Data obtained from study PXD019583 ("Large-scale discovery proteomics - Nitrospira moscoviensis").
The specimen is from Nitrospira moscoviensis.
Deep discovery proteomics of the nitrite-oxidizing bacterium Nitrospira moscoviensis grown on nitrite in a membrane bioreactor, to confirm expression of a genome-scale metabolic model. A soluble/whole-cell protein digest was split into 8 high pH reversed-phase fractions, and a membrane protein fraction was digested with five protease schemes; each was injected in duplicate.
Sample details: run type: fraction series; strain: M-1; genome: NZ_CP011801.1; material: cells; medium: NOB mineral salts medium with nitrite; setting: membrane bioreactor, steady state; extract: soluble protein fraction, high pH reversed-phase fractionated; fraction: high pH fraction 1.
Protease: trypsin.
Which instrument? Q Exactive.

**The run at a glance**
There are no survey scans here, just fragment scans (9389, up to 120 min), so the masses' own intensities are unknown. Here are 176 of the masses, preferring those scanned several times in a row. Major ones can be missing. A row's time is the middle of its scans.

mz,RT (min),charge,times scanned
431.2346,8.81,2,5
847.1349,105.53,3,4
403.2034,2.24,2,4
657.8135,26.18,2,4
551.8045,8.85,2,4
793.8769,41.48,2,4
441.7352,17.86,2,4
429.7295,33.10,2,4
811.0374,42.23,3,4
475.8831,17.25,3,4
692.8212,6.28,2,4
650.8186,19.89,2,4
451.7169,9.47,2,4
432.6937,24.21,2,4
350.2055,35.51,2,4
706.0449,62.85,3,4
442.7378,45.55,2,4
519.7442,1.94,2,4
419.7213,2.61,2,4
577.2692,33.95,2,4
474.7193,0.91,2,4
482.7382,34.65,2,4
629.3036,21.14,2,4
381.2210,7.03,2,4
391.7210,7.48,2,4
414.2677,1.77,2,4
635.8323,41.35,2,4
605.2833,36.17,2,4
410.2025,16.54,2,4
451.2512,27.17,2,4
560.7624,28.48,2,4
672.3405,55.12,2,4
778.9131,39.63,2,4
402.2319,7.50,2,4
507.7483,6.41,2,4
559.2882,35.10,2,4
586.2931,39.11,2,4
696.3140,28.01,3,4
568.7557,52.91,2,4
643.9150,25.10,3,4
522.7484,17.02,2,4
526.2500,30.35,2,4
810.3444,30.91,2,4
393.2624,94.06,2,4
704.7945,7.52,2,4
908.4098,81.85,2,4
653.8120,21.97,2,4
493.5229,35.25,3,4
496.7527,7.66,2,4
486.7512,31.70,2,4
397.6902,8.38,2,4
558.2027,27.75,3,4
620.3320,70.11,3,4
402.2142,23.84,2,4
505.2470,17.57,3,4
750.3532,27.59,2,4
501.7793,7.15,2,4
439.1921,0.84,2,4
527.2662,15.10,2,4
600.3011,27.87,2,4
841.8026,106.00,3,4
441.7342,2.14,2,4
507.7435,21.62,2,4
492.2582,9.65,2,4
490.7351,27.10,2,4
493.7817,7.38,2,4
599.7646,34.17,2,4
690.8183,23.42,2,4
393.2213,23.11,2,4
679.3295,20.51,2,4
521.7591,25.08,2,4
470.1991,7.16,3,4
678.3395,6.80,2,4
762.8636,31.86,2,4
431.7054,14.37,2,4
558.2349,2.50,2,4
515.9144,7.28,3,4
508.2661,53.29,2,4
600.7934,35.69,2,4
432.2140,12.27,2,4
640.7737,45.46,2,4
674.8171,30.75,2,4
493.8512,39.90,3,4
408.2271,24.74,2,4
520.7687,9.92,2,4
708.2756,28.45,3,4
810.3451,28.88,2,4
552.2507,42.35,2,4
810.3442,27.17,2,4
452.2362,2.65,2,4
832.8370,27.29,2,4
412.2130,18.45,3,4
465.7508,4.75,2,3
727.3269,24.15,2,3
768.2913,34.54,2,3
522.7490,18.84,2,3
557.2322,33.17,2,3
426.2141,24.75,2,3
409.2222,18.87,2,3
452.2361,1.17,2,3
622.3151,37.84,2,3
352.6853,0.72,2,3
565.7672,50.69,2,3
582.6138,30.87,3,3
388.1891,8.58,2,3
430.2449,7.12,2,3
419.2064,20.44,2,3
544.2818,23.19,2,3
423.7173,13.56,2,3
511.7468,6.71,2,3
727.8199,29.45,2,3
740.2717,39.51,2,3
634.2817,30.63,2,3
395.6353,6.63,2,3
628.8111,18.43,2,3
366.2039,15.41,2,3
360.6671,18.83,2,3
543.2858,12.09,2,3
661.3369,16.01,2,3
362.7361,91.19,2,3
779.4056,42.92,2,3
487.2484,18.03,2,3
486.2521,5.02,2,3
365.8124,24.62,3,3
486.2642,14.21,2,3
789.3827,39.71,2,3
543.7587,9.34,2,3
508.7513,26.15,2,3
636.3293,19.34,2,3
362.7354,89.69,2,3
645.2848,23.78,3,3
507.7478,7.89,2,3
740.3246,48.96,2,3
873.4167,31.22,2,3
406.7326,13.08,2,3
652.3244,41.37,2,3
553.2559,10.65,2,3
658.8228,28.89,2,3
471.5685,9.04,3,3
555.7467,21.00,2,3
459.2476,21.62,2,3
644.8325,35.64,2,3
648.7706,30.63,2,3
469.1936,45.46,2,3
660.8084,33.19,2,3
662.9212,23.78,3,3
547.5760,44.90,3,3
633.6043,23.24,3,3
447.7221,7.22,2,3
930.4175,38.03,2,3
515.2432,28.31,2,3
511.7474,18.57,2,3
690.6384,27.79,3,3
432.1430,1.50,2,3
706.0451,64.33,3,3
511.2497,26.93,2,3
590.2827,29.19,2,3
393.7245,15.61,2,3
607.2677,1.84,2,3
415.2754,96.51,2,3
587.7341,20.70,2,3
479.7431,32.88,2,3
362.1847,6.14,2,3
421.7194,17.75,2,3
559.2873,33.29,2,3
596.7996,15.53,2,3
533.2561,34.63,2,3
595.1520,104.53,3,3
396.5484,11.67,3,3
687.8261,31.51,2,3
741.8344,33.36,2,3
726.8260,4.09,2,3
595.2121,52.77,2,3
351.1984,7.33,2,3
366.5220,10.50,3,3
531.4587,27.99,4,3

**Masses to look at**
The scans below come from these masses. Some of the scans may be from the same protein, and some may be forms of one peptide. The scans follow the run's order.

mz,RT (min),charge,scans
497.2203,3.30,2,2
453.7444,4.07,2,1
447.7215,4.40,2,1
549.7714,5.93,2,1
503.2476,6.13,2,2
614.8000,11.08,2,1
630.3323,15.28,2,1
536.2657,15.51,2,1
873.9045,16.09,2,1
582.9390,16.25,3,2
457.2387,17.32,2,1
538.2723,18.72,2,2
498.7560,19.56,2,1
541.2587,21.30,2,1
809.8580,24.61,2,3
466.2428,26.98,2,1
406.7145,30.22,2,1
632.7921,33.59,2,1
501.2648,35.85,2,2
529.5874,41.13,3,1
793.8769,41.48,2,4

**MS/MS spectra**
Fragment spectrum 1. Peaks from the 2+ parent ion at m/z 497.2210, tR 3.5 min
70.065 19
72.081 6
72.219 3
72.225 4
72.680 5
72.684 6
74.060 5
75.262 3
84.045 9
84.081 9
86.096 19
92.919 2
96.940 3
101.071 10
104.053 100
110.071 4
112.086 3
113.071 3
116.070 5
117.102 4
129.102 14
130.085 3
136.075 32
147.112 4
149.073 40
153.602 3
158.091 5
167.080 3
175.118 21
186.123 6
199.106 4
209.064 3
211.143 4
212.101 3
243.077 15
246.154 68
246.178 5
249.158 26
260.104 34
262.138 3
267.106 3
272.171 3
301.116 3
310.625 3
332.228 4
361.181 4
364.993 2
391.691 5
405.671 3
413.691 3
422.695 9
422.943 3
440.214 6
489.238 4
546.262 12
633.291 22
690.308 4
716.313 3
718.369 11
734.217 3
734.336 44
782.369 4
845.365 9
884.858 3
Peptide: MQTSGQDAR 0.99
From: Proteinase inhibitor I42 chagasin domain-containing protein (NITMOv2_4487, A0A0K2GIU6)
Interpreted peaks: T immonium = 74.060 | Q-NH3 immonium = 84.045 | Q immonium = 101.071 | M immonium = 104.053 | R-NH3 immonium = 112.086 | y1-NH3 = 158.091 | y1 = 175.118 | b2-NH3 = 243.077 | y2 = 246.154 | b2 = 260.104 | y3 = 361.181 | y8-H2O(2+) = 422.695 | y4 = 489.238 | y5 = 546.262 | y6 = 633.291 | y7 = 734.336 | y8-NH3 = 845.365

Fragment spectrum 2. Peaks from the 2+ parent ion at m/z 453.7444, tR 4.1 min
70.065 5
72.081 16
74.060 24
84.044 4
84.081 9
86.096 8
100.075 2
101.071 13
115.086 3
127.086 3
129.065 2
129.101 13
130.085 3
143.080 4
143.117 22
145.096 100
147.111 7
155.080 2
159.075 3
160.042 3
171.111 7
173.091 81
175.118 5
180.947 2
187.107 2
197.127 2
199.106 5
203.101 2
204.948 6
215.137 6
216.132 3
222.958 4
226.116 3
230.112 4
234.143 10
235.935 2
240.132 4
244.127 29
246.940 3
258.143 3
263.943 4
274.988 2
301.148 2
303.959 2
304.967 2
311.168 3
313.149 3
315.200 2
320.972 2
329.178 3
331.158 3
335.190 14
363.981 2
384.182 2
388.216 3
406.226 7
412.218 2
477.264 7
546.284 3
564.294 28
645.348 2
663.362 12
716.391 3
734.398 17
Peptide: TAAVSAATSK 0.99
From: Uncharacterized protein (NITMOv2_4502, A0A0K2GIW1)
Interpreted peaks: V immonium = 72.081 | a1 = 74.060 | K-NH3 immonium = 84.081 | internal-AA-CO = 115.086 | y1-H2O = 129.101 | y1-NH3 = 130.085 | internal-AA = 143.080 | internal-AV-CO = 143.117 | a2 = 145.096 | y1 = 147.111 | b2-H2O = 155.080 | internal-SA = 159.075 | internal-AV = 171.111 | b2 = 173.091 | internal-VS = 187.107 | a3 = 216.132 | b3-H2O = 226.116 | internal-SAA = 230.112 | y2 = 234.143 | internal-AVS-H2O = 240.132 | b3 = 244.127 | internal-AVS = 258.143 | internal-AAVS = 329.178 | internal-SAAT = 331.158 | y3 = 335.190 | y4-H2O = 388.216 | y4 = 406.226 | b5-H2O = 412.218 | y5 = 477.264 | y6-H2O = 546.284 | y6 = 564.294 | y7-H2O = 645.348 | y7 = 663.362 | y8-H2O = 716.391 | y8 = 734.398

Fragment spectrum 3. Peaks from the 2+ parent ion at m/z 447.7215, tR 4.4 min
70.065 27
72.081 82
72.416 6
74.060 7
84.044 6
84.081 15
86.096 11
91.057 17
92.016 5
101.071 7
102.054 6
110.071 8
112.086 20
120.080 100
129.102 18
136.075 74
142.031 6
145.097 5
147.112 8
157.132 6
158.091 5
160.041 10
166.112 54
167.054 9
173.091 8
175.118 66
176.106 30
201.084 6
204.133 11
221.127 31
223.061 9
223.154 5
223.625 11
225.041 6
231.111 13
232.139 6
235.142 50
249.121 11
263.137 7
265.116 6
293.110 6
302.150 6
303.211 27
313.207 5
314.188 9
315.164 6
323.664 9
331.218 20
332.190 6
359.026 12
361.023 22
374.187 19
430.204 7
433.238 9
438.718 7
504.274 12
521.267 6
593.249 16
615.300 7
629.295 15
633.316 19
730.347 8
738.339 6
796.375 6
Peptide: FTAEDRR 0.75
From: Proteinase inhibitor I42 chagasin domain-containing protein (NITMOv2_4487, A0A0K2GIU6), if the peptide is right
Interpreted peaks: T immonium = 74.060 | E-H2O immonium = 84.044 | E immonium = 102.054 | R-NH3 immonium = 112.086 | F immonium = 120.080 | y1-NH3 = 158.091 | y1 = 175.118 | a2 = 221.127 | b2-H2O = 231.111 | b2 = 249.121 | b3-H2O = 302.150 | y2-H2O = 313.207 | y2-NH3 = 314.188 | y5(2+) = 323.664 | y2 = 331.218 | y6(2+) = 374.187 | precursor-H2O(2+) = 438.718 | y5-NH3 = 629.295 | y6-NH3 = 730.347

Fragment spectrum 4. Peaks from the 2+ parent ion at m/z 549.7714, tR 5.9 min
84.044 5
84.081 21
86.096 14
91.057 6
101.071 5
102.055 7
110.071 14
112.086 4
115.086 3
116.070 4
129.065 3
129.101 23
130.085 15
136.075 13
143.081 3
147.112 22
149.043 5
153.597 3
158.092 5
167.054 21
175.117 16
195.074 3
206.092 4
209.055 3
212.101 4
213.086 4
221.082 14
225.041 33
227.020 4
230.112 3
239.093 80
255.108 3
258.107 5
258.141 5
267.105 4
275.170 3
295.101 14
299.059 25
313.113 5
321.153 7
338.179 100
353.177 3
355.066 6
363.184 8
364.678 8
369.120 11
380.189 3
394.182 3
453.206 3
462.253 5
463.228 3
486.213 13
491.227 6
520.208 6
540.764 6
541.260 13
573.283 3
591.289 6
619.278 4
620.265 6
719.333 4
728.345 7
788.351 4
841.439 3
Peptide: QEIHEVSEK 0.99
From: Uncharacterized protein (NITMOv2_4420, A0A0K2GIM0)
Interpreted peaks: E-H2O immonium = 84.044 | K-NH3 immonium = 84.081 | L/I immonium = 86.096 | a1 = 101.071 | E immonium = 102.055 | H immonium = 110.071 | y1-H2O = 129.101 | y1-NH3 = 130.085 | y1 = 147.112 | a2 = 230.112 | b2 = 258.107 | y2-H2O = 258.141 | b3-H2O = 353.177 | y3 = 363.184 | y6(2+) = 364.678 | internal-EIH = 380.189 | internal-HEVS = 453.206 | y4 = 462.253 | b4-NH3 = 491.227 | precursor-H2O(2+) = 540.764 | precursor-NH3(2+) = 541.260 | y5-H2O = 573.283 | y5 = 591.289 | b5-H2O = 619.278 | b5-NH3 = 620.265 | b6-NH3 = 719.333 | y6 = 728.345 | y7 = 841.439

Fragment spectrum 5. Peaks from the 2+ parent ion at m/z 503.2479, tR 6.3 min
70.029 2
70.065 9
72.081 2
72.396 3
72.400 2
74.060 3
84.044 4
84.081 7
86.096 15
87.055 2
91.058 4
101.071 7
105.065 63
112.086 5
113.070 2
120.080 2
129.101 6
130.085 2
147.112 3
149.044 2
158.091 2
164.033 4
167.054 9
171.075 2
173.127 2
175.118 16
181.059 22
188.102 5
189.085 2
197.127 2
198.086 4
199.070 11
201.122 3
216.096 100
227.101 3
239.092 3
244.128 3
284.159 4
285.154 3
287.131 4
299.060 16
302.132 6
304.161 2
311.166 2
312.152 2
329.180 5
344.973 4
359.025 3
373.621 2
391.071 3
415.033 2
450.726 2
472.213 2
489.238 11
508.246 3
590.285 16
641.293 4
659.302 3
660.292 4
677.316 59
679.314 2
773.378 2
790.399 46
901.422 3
Peptide: SQISTGQER 0.99
From: Phospho-2-dehydro-3-deoxyheptonate aldolase (aroF, A0A0K2G860)
Interpreted peaks: T immonium = 74.060 | E-H2O immonium = 84.044 | L/I immonium = 86.096 | Q immonium = 101.071 | R-NH3 immonium = 112.086 | y1-NH3 = 158.091 | internal-ST-H2O = 171.075 | internal-IS-CO = 173.127 | y1 = 175.118 | a2 = 188.102 | internal-ST = 189.085 | b2-H2O = 198.086 | b2-NH3 = 199.070 | internal-IS = 201.122 | b2 = 216.096 | y2-NH3 = 287.131 | y2 = 304.161 | b3-H2O = 311.166 | b3-NH3 = 312.152 | b3 = 329.180 | y8-H2O(2+) = 450.726 | y4-NH3 = 472.213 | y4 = 489.238 | y5 = 590.285 | y6-H2O = 659.302 | y6-NH3 = 660.292 | y6 = 677.316 | y7-NH3 = 773.378 | y7 = 790.399

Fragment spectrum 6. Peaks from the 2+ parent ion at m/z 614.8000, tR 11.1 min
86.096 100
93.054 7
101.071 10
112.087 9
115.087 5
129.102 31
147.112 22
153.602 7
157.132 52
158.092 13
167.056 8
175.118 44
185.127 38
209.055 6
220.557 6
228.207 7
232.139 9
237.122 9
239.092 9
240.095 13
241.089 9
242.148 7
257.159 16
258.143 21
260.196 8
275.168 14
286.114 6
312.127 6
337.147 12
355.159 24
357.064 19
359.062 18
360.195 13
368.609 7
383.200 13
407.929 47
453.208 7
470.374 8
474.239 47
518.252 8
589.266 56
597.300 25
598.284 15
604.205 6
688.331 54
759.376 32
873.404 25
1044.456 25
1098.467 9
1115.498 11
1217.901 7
Peptide: IAGNNAVDNGQR 0.99
From: Proteinase inhibitor I42 chagasin domain-containing protein (NITMOv2_4487, A0A0K2GIU6)
Interpreted peaks: L/I immonium = 86.096 | Q immonium = 101.071 | R-NH3 immonium = 112.087 | a2 = 157.132 | y1-NH3 = 158.092 | y1 = 175.118 | b2 = 185.127 | b3 = 242.148 | internal-GNN = 286.114 | y3 = 360.195 | b5-NH3 = 453.208 | y4 = 474.239 | y5 = 589.266 | y6 = 688.331 | y7 = 759.376 | y8 = 873.404 | y11-NH3 = 1098.467 | y11 = 1115.498

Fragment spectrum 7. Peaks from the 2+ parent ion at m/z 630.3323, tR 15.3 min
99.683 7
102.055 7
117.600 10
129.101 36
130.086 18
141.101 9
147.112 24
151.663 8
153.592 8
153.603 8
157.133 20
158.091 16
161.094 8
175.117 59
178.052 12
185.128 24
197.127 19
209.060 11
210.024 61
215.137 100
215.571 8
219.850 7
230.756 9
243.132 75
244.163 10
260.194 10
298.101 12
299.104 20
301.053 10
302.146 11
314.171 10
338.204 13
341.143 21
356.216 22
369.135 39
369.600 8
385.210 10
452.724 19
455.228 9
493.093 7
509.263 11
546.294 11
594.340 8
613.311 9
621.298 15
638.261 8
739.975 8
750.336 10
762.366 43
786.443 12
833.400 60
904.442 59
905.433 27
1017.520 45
Peptide: EIIAASEENKR 0.99
From: Uncharacterized protein (NITMOv2_4420, A0A0K2GIM0)
Interpreted peaks: a1 = 102.055 | internal-IA-CO = 157.133 | y1-NH3 = 158.091 | y1 = 175.117 | internal-IA = 185.128 | a2 = 215.137 | b2 = 243.132 | b3-H2O = 338.204 | b3 = 356.216 | y8(2+) = 452.724 | y9(2+) = 509.263 | y4 = 546.294 | y6 = 762.366 | y7 = 833.400 | y8 = 904.442 | y9 = 1017.520

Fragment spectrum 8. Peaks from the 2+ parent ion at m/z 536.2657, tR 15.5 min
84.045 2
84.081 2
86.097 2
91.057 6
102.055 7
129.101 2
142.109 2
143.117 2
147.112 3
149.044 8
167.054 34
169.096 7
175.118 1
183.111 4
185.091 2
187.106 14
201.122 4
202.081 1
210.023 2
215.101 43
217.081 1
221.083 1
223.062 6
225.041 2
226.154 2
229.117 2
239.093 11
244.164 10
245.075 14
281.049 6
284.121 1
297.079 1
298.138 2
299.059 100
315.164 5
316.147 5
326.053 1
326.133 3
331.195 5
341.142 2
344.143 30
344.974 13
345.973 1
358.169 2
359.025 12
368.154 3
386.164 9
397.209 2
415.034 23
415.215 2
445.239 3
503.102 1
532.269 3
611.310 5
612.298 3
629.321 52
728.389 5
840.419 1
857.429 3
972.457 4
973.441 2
Peptide: VDEVPSNSPK 0.99
From: Uncharacterized protein (NITMOv2_0925, A0A0K2G915)
Interpreted peaks: E-H2O immonium = 84.045 | K-NH3 immonium = 84.081 | E immonium = 102.055 | y1-H2O = 129.101 | y1 = 147.112 | a2 = 187.106 | b2 = 215.101 | y2-H2O = 226.154 | y2 = 244.164 | y6(2+) = 315.164 | a3 = 316.147 | b3-H2O = 326.133 | y3 = 331.195 | b3 = 344.143 | internal-PSNS = 386.164 | y4 = 445.239 | y5 = 532.269 | y6-H2O = 611.310 | y6-NH3 = 612.298 | y6 = 629.321 | y7 = 728.389 | y8 = 857.429 | y9 = 972.457

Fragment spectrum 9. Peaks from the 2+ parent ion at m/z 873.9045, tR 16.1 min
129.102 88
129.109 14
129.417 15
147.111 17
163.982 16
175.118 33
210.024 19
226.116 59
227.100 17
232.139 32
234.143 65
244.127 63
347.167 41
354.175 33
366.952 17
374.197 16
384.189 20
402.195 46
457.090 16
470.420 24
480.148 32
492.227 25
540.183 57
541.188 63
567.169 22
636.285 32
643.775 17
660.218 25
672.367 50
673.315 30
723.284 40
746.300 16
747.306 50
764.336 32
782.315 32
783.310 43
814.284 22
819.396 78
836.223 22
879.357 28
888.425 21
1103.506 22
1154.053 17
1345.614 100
Peptide: KDSAPQQLDQGSEESK 0.99
From: Large ribosomal subunit protein uL5 (rplE, A0A0K2G9J7)
Interpreted peaks: y1-H2O = 129.102 | y1 = 147.111 | b2-H2O = 226.116 | b2-NH3 = 227.100 | y2 = 234.143 | b2 = 244.127 | internal-PQQ = 354.175 | b4-H2O = 384.189 | b4 = 402.195 | y4 = 492.227 | y6 = 636.285 | y12(2+) = 673.315 | y7-NH3 = 747.306 | y7 = 764.336 | y8 = 879.357 | y12 = 1345.614

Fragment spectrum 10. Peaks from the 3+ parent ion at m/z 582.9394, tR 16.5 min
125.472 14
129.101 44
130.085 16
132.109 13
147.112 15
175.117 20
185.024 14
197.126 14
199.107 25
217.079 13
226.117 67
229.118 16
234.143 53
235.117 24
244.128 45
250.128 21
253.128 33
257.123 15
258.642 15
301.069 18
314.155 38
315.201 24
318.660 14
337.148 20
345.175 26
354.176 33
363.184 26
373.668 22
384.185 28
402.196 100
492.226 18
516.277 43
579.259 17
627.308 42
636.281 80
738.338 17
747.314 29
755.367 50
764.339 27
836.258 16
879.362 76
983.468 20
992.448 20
The same neutral mass as scan 9, at another charge and at about the same time. The peaks in common include that scan's b2, b4, y1, y2, y4, y6, y7 and y8.
Peptide: KDSAPQQLDQGSEESK 0.99
From: Large ribosomal subunit protein uL5 (rplE, A0A0K2G9J7)
Interpreted peaks: y1-H2O = 129.101 | y1-NH3 = 130.085 | y1 = 147.112 | internal-SE = 217.079 | b2-H2O = 226.117 | internal-LD = 229.118 | y2 = 234.143 | b2 = 244.128 | b5(2+) = 250.128 | internal-QQ = 257.123 | b6(2+) = 314.155 | y3-H2O = 345.175 | internal-PQQ = 354.176 | y3 = 363.184 | y7-H2O(2+) = 373.668 | b4-H2O = 384.185 | b4 = 402.196 | y4 = 492.226 | y5 = 579.259 | b6 = 627.308 | y6 = 636.281 | b7-NH3 = 738.338 | y7-NH3 = 747.314 | b7 = 755.367 | y7 = 764.339 | y8 = 879.362 | b9 = 983.468 | y9 = 992.448

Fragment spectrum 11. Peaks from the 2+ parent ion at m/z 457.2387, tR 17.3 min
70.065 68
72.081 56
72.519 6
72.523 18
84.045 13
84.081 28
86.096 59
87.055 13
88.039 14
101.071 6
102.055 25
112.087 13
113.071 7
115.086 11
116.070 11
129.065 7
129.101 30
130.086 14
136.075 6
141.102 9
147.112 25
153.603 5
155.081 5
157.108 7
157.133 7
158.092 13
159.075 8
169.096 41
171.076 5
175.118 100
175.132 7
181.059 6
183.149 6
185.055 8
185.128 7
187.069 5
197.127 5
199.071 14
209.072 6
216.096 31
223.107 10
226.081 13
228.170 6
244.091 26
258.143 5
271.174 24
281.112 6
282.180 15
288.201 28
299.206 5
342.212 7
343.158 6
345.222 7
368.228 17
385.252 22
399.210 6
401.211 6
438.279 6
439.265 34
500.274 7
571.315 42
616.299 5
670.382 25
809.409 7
Peptide: NEVGEPIR 0.98
From: histidine kinase (NITMOv2_2688, A0A0K2GDR7)
Interpreted peaks: P immonium = 70.065 | V immonium = 72.081 | E-H2O immonium = 84.045 | L/I immonium = 86.096 | a1 = 87.055 | E immonium = 102.055 | R-NH3 immonium = 112.087 | y1-H2O = 157.108 | y1-NH3 = 158.092 | internal-GE-CO = 159.075 | y1 = 175.118 | internal-GE = 187.069 | a2 = 216.096 | b2-H2O = 226.081 | b2 = 244.091 | y2-NH3 = 271.174 | y2 = 288.201 | b3 = 343.158 | y3-NH3 = 368.228 | y3 = 385.252 | y5 = 571.315 | y6 = 670.382

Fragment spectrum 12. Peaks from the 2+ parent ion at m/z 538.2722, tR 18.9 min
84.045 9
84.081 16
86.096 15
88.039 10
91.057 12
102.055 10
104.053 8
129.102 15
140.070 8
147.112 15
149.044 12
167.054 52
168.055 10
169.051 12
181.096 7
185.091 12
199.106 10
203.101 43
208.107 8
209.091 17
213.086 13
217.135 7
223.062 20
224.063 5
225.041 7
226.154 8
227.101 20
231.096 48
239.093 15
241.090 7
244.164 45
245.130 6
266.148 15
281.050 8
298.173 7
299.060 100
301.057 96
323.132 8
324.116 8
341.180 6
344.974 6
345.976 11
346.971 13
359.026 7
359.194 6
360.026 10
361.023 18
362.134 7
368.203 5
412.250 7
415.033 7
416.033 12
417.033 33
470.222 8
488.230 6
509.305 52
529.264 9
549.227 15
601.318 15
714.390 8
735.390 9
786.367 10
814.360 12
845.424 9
Peptide: QPDPEPPAPK 0.90
From: Uncharacterized protein (NITMOv2_0685, A0A0K2G822)
Interpreted peaks: E-H2O immonium = 84.045 | K-NH3 immonium = 84.081 | D immonium = 88.039 | E immonium = 102.055 | y1-H2O = 129.102 | y1 = 147.112 | b2-H2O = 208.107 | b2-NH3 = 209.091 | y2-H2O = 226.154 | y2 = 244.164 | internal-PPA = 266.148 | y3-NH3 = 298.173 | b3-H2O = 323.132 | b3-NH3 = 324.116 | y7-H2O(2+) = 359.194 | y7(2+) = 368.203 | y4 = 412.250 | y5 = 509.305 | precursor-H2O(2+) = 529.264 | b5-H2O = 549.227 | y7 = 735.390 | b8-H2O = 814.360

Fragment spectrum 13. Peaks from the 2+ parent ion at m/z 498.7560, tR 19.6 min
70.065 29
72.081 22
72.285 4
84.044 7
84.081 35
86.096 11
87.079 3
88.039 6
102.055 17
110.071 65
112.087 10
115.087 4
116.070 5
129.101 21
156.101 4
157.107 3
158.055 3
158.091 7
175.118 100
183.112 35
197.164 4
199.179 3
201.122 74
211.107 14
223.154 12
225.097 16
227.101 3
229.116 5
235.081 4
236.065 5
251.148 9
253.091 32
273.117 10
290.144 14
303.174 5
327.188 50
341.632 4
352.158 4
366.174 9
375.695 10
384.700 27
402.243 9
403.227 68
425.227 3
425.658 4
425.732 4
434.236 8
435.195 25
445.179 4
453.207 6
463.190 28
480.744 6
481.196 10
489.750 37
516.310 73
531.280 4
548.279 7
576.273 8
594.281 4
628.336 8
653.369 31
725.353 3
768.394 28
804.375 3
Peptide: EVDHIIDR 0.99
From: Phospho-2-dehydro-3-deoxyheptonate aldolase (aroF, A0A0K2G860)
Interpreted peaks: V immonium = 72.081 | E-H2O immonium = 84.044 | L/I immonium = 86.096 | D immonium = 88.039 | a1 = 102.055 | H immonium = 110.071 | R-NH3 immonium = 112.087 | y1-H2O = 157.107 | y1-NH3 = 158.091 | y1 = 175.118 | a2 = 201.122 | b2-H2O = 211.107 | internal-HI-CO = 223.154 | internal-DH-CO = 225.097 | b2 = 229.116 | internal-HI = 251.148 | internal-DH = 253.091 | y2-NH3 = 273.117 | y2 = 290.144 | y5(2+) = 327.188 | internal-VDH = 352.158 | internal-DHI = 366.174 | y6-H2O(2+) = 375.695 | y6(2+) = 384.700 | y3 = 403.227 | y7-H2O(2+) = 425.227 | y7(2+) = 434.236 | a4 = 453.207 | b4-H2O = 463.190 | b4 = 481.196 | precursor-H2O(2+) = 489.750 | y4 = 516.310 | b5-H2O = 576.273 | b5 = 594.281 | y5 = 653.369 | y6 = 768.394 | b7-H2O = 804.375

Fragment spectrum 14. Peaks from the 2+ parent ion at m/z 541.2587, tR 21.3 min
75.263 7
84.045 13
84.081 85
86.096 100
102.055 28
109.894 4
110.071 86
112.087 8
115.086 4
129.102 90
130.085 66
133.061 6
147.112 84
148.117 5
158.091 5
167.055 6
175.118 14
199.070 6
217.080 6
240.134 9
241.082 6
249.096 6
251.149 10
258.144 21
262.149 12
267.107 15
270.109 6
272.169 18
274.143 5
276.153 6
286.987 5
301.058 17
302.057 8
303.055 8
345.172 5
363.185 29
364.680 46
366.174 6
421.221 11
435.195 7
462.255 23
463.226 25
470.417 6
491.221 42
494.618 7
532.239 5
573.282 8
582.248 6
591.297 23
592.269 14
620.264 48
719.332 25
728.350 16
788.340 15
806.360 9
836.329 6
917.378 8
Against scan 4, the neutral mass is about 17.03 Da lighter. Recurring here: that scan's y1, y3, y4, y5, y6 and y6(2+). Moved by the same mass: scan 4's b2 to 241.082.
Peptide: (pyro)-QEIHEVSEK 0.99
From: Uncharacterized protein (NITMOv2_4420, A0A0K2GIM0)
Interpreted peaks: a1 = 84.045 | K-NH3 immonium = 84.081 | L/I immonium = 86.096 | E immonium = 102.055 | H immonium = 110.071 | y1-H2O = 129.102 | y1-NH3 = 130.085 | y1 = 147.112 | y1+i = 148.117 | internal-SE-H2O = 199.070 | internal-SE = 217.080 | b2 = 241.082 | internal-HE-H2O = 249.096 | internal-IH = 251.149 | y2-H2O = 258.144 | internal-HE = 267.107 | y2 = 276.153 | y3-H2O = 345.172 | y3 = 363.185 | y6(2+) = 364.680 | internal-HEV = 366.174 | y7(2+) = 421.221 | y4 = 462.255 | a4 = 463.226 | b4 = 491.221 | y5-H2O = 573.282 | y5 = 591.297 | a5 = 592.269 | b5 = 620.264 | b6 = 719.332 | y6 = 728.350 | b7 = 806.360

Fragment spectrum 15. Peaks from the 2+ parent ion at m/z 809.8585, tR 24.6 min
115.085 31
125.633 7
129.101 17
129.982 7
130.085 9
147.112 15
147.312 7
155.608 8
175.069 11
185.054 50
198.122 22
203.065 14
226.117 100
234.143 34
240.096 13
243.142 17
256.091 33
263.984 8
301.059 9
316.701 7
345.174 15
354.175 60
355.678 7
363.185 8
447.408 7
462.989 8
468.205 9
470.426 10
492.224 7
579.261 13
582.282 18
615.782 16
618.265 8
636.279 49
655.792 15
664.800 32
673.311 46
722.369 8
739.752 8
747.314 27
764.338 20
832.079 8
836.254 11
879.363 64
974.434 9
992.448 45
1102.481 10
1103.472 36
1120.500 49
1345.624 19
Compared with scan 9, this peptide measures about 128.09 Da lighter. Recurring here: that scan's y1, y2, y4, y6, y7, y8, y12 and y12(2+).
Peptide: DSAPQQLDQGSEESK 0.99
From: Large ribosomal subunit protein uL5 (rplE, A0A0K2G9J7)
Interpreted peaks: y1-H2O = 129.101 | y1-NH3 = 130.085 | y1 = 147.112 | a2 = 175.069 | b2-H2O = 185.054 | internal-PQ-CO = 198.122 | b2 = 203.065 | internal-PQ = 226.117 | y2 = 234.143 | b3-H2O = 256.091 | y3-H2O = 345.174 | internal-PQQ = 354.175 | y3 = 363.185 | y4 = 492.224 | y5 = 579.261 | internal-PQQLD = 582.282 | y11-H2O(2+) = 615.782 | y6-H2O = 618.265 | y6 = 636.279 | y12-NH3(2+) = 664.800 | y12(2+) = 673.311 | y7-NH3 = 747.314 | y7 = 764.338 | y8 = 879.363 | y9-H2O = 974.434 | y9 = 992.448 | y10-NH3 = 1103.472 | y10 = 1120.500 | y12 = 1345.624

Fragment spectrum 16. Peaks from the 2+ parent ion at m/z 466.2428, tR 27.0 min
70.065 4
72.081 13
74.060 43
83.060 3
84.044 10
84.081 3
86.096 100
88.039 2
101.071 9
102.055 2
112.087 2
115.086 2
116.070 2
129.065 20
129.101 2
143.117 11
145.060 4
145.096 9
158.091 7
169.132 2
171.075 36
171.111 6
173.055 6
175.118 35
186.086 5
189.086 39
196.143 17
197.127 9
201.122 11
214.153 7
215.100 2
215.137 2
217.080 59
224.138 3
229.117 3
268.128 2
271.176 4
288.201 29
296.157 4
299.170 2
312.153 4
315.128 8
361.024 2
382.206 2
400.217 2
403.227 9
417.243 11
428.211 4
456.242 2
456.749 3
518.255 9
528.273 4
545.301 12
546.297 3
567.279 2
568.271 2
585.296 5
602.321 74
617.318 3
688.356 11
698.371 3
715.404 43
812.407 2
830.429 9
Peptide: TDLGQEIR 0.99
From: Uncharacterized protein (NITMOv2_4420, A0A0K2GIM0)
Interpreted peaks: a1 = 74.060 | E-H2O immonium = 84.044 | L/I immonium = 86.096 | D immonium = 88.039 | Q immonium = 101.071 | E immonium = 102.055 | R-NH3 immonium = 112.087 | internal-LG-CO = 143.117 | y1-NH3 = 158.091 | internal-LG = 171.111 | y1 = 175.118 | internal-GQ = 186.086 | a2 = 189.086 | internal-DL-CO = 201.122 | b2 = 217.080 | internal-DL = 229.117 | y2-NH3 = 271.176 | y2 = 288.201 | internal-LGQ = 299.170 | b3-H2O = 312.153 | internal-GQE = 315.128 | y3-NH3 = 400.217 | y3 = 417.243 | internal-LGQE = 428.211 | y4-NH3 = 528.273 | y4 = 545.301 | y5-NH3 = 585.296 | y5 = 602.321 | y6-NH3 = 698.371 | y6 = 715.404 | y7 = 830.429

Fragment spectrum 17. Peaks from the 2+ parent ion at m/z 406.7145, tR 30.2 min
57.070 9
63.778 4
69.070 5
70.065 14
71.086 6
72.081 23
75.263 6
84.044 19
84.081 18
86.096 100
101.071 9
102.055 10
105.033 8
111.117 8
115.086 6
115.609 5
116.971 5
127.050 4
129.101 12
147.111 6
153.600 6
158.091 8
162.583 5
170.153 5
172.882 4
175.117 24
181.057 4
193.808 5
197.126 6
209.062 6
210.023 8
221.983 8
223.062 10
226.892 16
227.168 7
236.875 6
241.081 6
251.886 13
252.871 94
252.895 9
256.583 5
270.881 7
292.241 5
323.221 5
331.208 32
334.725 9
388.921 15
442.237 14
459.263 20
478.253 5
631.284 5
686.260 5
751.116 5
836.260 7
Peptide: (pyro)-QEIQGVR 0.95
From: Uncharacterized protein (NITMOv2_4420, A0A0K2GIM0)
Interpreted peaks: V immonium = 72.081 | a1 = 84.044 | L/I immonium = 86.096 | Q immonium = 101.071 | E immonium = 102.055 | y1-NH3 = 158.091 | y1 = 175.117 | b2 = 241.081 | y3 = 331.208 | y4-NH3 = 442.237 | y4 = 459.263

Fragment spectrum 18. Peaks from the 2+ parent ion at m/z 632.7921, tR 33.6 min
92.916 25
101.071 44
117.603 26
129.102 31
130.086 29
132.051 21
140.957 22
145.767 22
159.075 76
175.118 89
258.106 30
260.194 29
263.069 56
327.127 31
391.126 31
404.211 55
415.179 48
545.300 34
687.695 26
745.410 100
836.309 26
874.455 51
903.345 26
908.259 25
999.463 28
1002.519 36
Peptide: M(ox)DQESLEQIR 0.99
From: Uncharacterized protein (NITMOv2_4420, A0A0K2GIM0)
Interpreted peaks: Q immonium = 101.071 | y1 = 175.118 | b2 = 263.069 | b3-CH4SO = 327.127 | b3 = 391.126 | y4 = 545.300 | y6 = 745.410 | y7 = 874.455 | y8 = 1002.519

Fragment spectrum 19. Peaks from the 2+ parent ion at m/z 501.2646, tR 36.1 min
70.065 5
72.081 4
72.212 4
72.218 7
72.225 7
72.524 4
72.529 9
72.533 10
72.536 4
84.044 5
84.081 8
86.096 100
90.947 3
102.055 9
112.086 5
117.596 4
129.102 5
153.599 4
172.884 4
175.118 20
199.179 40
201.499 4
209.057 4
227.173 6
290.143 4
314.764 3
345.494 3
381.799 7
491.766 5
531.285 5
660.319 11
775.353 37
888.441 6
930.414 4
Peptide: LLDEQLDR 0.99
From: DUF155 domain-containing protein (NITMOv2_4718, A0A0K2GKD1)
Interpreted peaks: E-H2O immonium = 84.044 | L/I immonium = 86.096 | E immonium = 102.055 | R-NH3 immonium = 112.086 | y1 = 175.118 | a2 = 199.179 | b2 = 227.173 | y2 = 290.143 | y4 = 531.285 | y5 = 660.319 | y6 = 775.353 | y7 = 888.441

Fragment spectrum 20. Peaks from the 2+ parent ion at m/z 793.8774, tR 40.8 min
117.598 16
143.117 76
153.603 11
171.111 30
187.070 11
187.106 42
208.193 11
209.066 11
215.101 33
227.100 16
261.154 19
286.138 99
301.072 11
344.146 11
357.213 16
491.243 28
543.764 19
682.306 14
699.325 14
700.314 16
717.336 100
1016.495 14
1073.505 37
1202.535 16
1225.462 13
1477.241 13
Peptide: AVDVEGGELPETENK 0.99
From: Uncharacterized protein (NITMOv2_3627, A0A0K2GGQ6)
Interpreted peaks: a2 = 143.117 | b2 = 171.111 | internal-EG = 187.070 | internal-VD-CO = 187.106 | internal-VD = 215.101 | internal-PE = 227.100 | y2 = 261.154 | b3 = 286.138 | y4 = 491.243 | y6-H2O = 699.325 | y6-NH3 = 700.314 | y6 = 717.336 | y10 = 1073.505 | y11 = 1202.535

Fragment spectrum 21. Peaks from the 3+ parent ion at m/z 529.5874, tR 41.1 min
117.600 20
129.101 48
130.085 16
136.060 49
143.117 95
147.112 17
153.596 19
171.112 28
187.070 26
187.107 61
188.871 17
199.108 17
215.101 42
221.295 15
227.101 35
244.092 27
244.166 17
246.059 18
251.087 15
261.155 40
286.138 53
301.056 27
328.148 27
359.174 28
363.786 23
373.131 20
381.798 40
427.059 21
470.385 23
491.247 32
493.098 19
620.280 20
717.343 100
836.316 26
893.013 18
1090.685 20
Same neutral mass as scan 20, in a different charge state and at about the same time. The peaks in common include that scan's b2, b3, y2, y4 and y6.
Peptide: AVDVEGGELPETENK 0.99
From: Uncharacterized protein (NITMOv2_3627, A0A0K2GGQ6)
Interpreted peaks: y1-H2O = 129.101 | y1-NH3 = 130.085 | a2 = 143.117 | y1 = 147.112 | b2 = 171.112 | internal-EGG = 244.092 | y2 = 261.155 | b3 = 286.138 | internal-PET = 328.148 | y6(2+) = 359.174 | internal-EGGE = 373.131 | y4 = 491.247 | y5 = 620.280 | y6 = 717.343

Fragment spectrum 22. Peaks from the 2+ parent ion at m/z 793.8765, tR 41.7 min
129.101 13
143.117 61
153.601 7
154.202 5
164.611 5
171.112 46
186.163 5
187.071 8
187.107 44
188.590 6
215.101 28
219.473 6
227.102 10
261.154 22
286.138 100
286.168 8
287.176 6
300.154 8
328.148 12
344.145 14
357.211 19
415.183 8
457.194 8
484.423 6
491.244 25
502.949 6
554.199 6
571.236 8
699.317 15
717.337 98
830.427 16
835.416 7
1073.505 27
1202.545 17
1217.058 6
The same precursor as scan 20. Shared peaks include scan 20's b2, b3, y2, y4, y6, y10 and y11.
Peptide: AVDVEGGELPETENK 0.99
From: Uncharacterized protein (NITMOv2_3627, A0A0K2GGQ6)
Interpreted peaks: y1-H2O = 129.101 | a2 = 143.117 | b2 = 171.112 | internal-EG = 187.071 | internal-VD-CO = 187.107 | internal-VD = 215.101 | internal-PE = 227.102 | y2 = 261.154 | b3 = 286.138 | internal-GEL = 300.154 | internal-PET = 328.148 | internal-DVE = 344.145 | internal-PETE = 457.194 | y4 = 491.244 | internal-PETEN = 571.236 | y6 = 717.337 | y7 = 830.427 | y10 = 1073.505 | y11 = 1202.545

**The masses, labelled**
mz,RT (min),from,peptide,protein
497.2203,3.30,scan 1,MQTSGQDAR,Proteinase inhibitor I42 chagasin domain-containing protein (A0A0K2GIU6)
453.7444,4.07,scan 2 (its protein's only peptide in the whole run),TAAVSAATSK,Uncharacterized protein (A0A0K2GIW1) (rests on one peptide)
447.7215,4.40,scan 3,FTAEDRR (uncertain),"Proteinase inhibitor I42 chagasin domain-containing protein (A0A0K2GIU6), if the peptide is right"
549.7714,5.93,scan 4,QEIHEVSEK,Uncharacterized protein (A0A0K2GIM0)
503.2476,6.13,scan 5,SQISTGQER,aroF
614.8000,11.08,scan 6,IAGNNAVDNGQR,Proteinase inhibitor I42 chagasin domain-containing protein (A0A0K2GIU6)
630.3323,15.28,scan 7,EIIAASEENKR,Uncharacterized protein (A0A0K2GIM0)
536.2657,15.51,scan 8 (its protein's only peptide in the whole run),VDEVPSNSPK,Uncharacterized protein (A0A0K2G915) (rests on one peptide)
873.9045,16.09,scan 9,KDSAPQQLDQGSEESK,rplE
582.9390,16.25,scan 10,KDSAPQQLDQGSEESK,rplE
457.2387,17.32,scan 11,NEVGEPIR,histidine kinase (A0A0K2GDR7)
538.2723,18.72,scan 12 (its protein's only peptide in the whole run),QPDPEPPAPK,Uncharacterized protein (A0A0K2G822) (rests on one peptide)
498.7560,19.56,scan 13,EVDHIIDR,aroF
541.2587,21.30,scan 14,(pyro)-QEIHEVSEK,Uncharacterized protein (A0A0K2GIM0)
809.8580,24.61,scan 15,DSAPQQLDQGSEESK,rplE
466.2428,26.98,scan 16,TDLGQEIR,Uncharacterized protein (A0A0K2GIM0)
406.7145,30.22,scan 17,(pyro)-QEIQGVR,Uncharacterized protein (A0A0K2GIM0)
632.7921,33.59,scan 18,M(ox)DQESLEQIR,Uncharacterized protein (A0A0K2GIM0)
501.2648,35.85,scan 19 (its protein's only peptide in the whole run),LLDEQLDR,DUF155 domain-containing protein (A0A0K2GKD1) (rests on one peptide)
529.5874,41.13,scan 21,AVDVEGGELPETENK,Uncharacterized protein (A0A0K2GGQ6)
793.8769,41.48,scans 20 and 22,AVDVEGGELPETENK,Uncharacterized protein (A0A0K2GGQ6)

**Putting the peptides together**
- Scans 1 and 6: 2 peptides of Proteinase inhibitor I42 chagasin domain-containing protein (NITMOv2_4487, A0A0K2GIU6). These scans cover residues 1-9 and 61-72 of its 114 residues. Scan 3 may belong here too.
- Scans 4, 7, 14, 16, 17 and 18: 5 peptides of Uncharacterized protein (NITMOv2_4420, A0A0K2GIM0). These scans cover residues 1-10, 62-69, 88-94, 177-187 and 212-220 of its 250 residues.
- Scans 5 and 13: 2 peptides of Phospho-2-dehydro-3-deoxyheptonate aldolase (aroF, A0A0K2G860). These scans cover residues 13-20 and 28-36 of its 337 residues.
- Scans 9, 10 and 15: 2 peptides of Large ribosomal subunit protein uL5 (rplE, A0A0K2G9J7). These scans cover residues 20-35 of its 215 residues.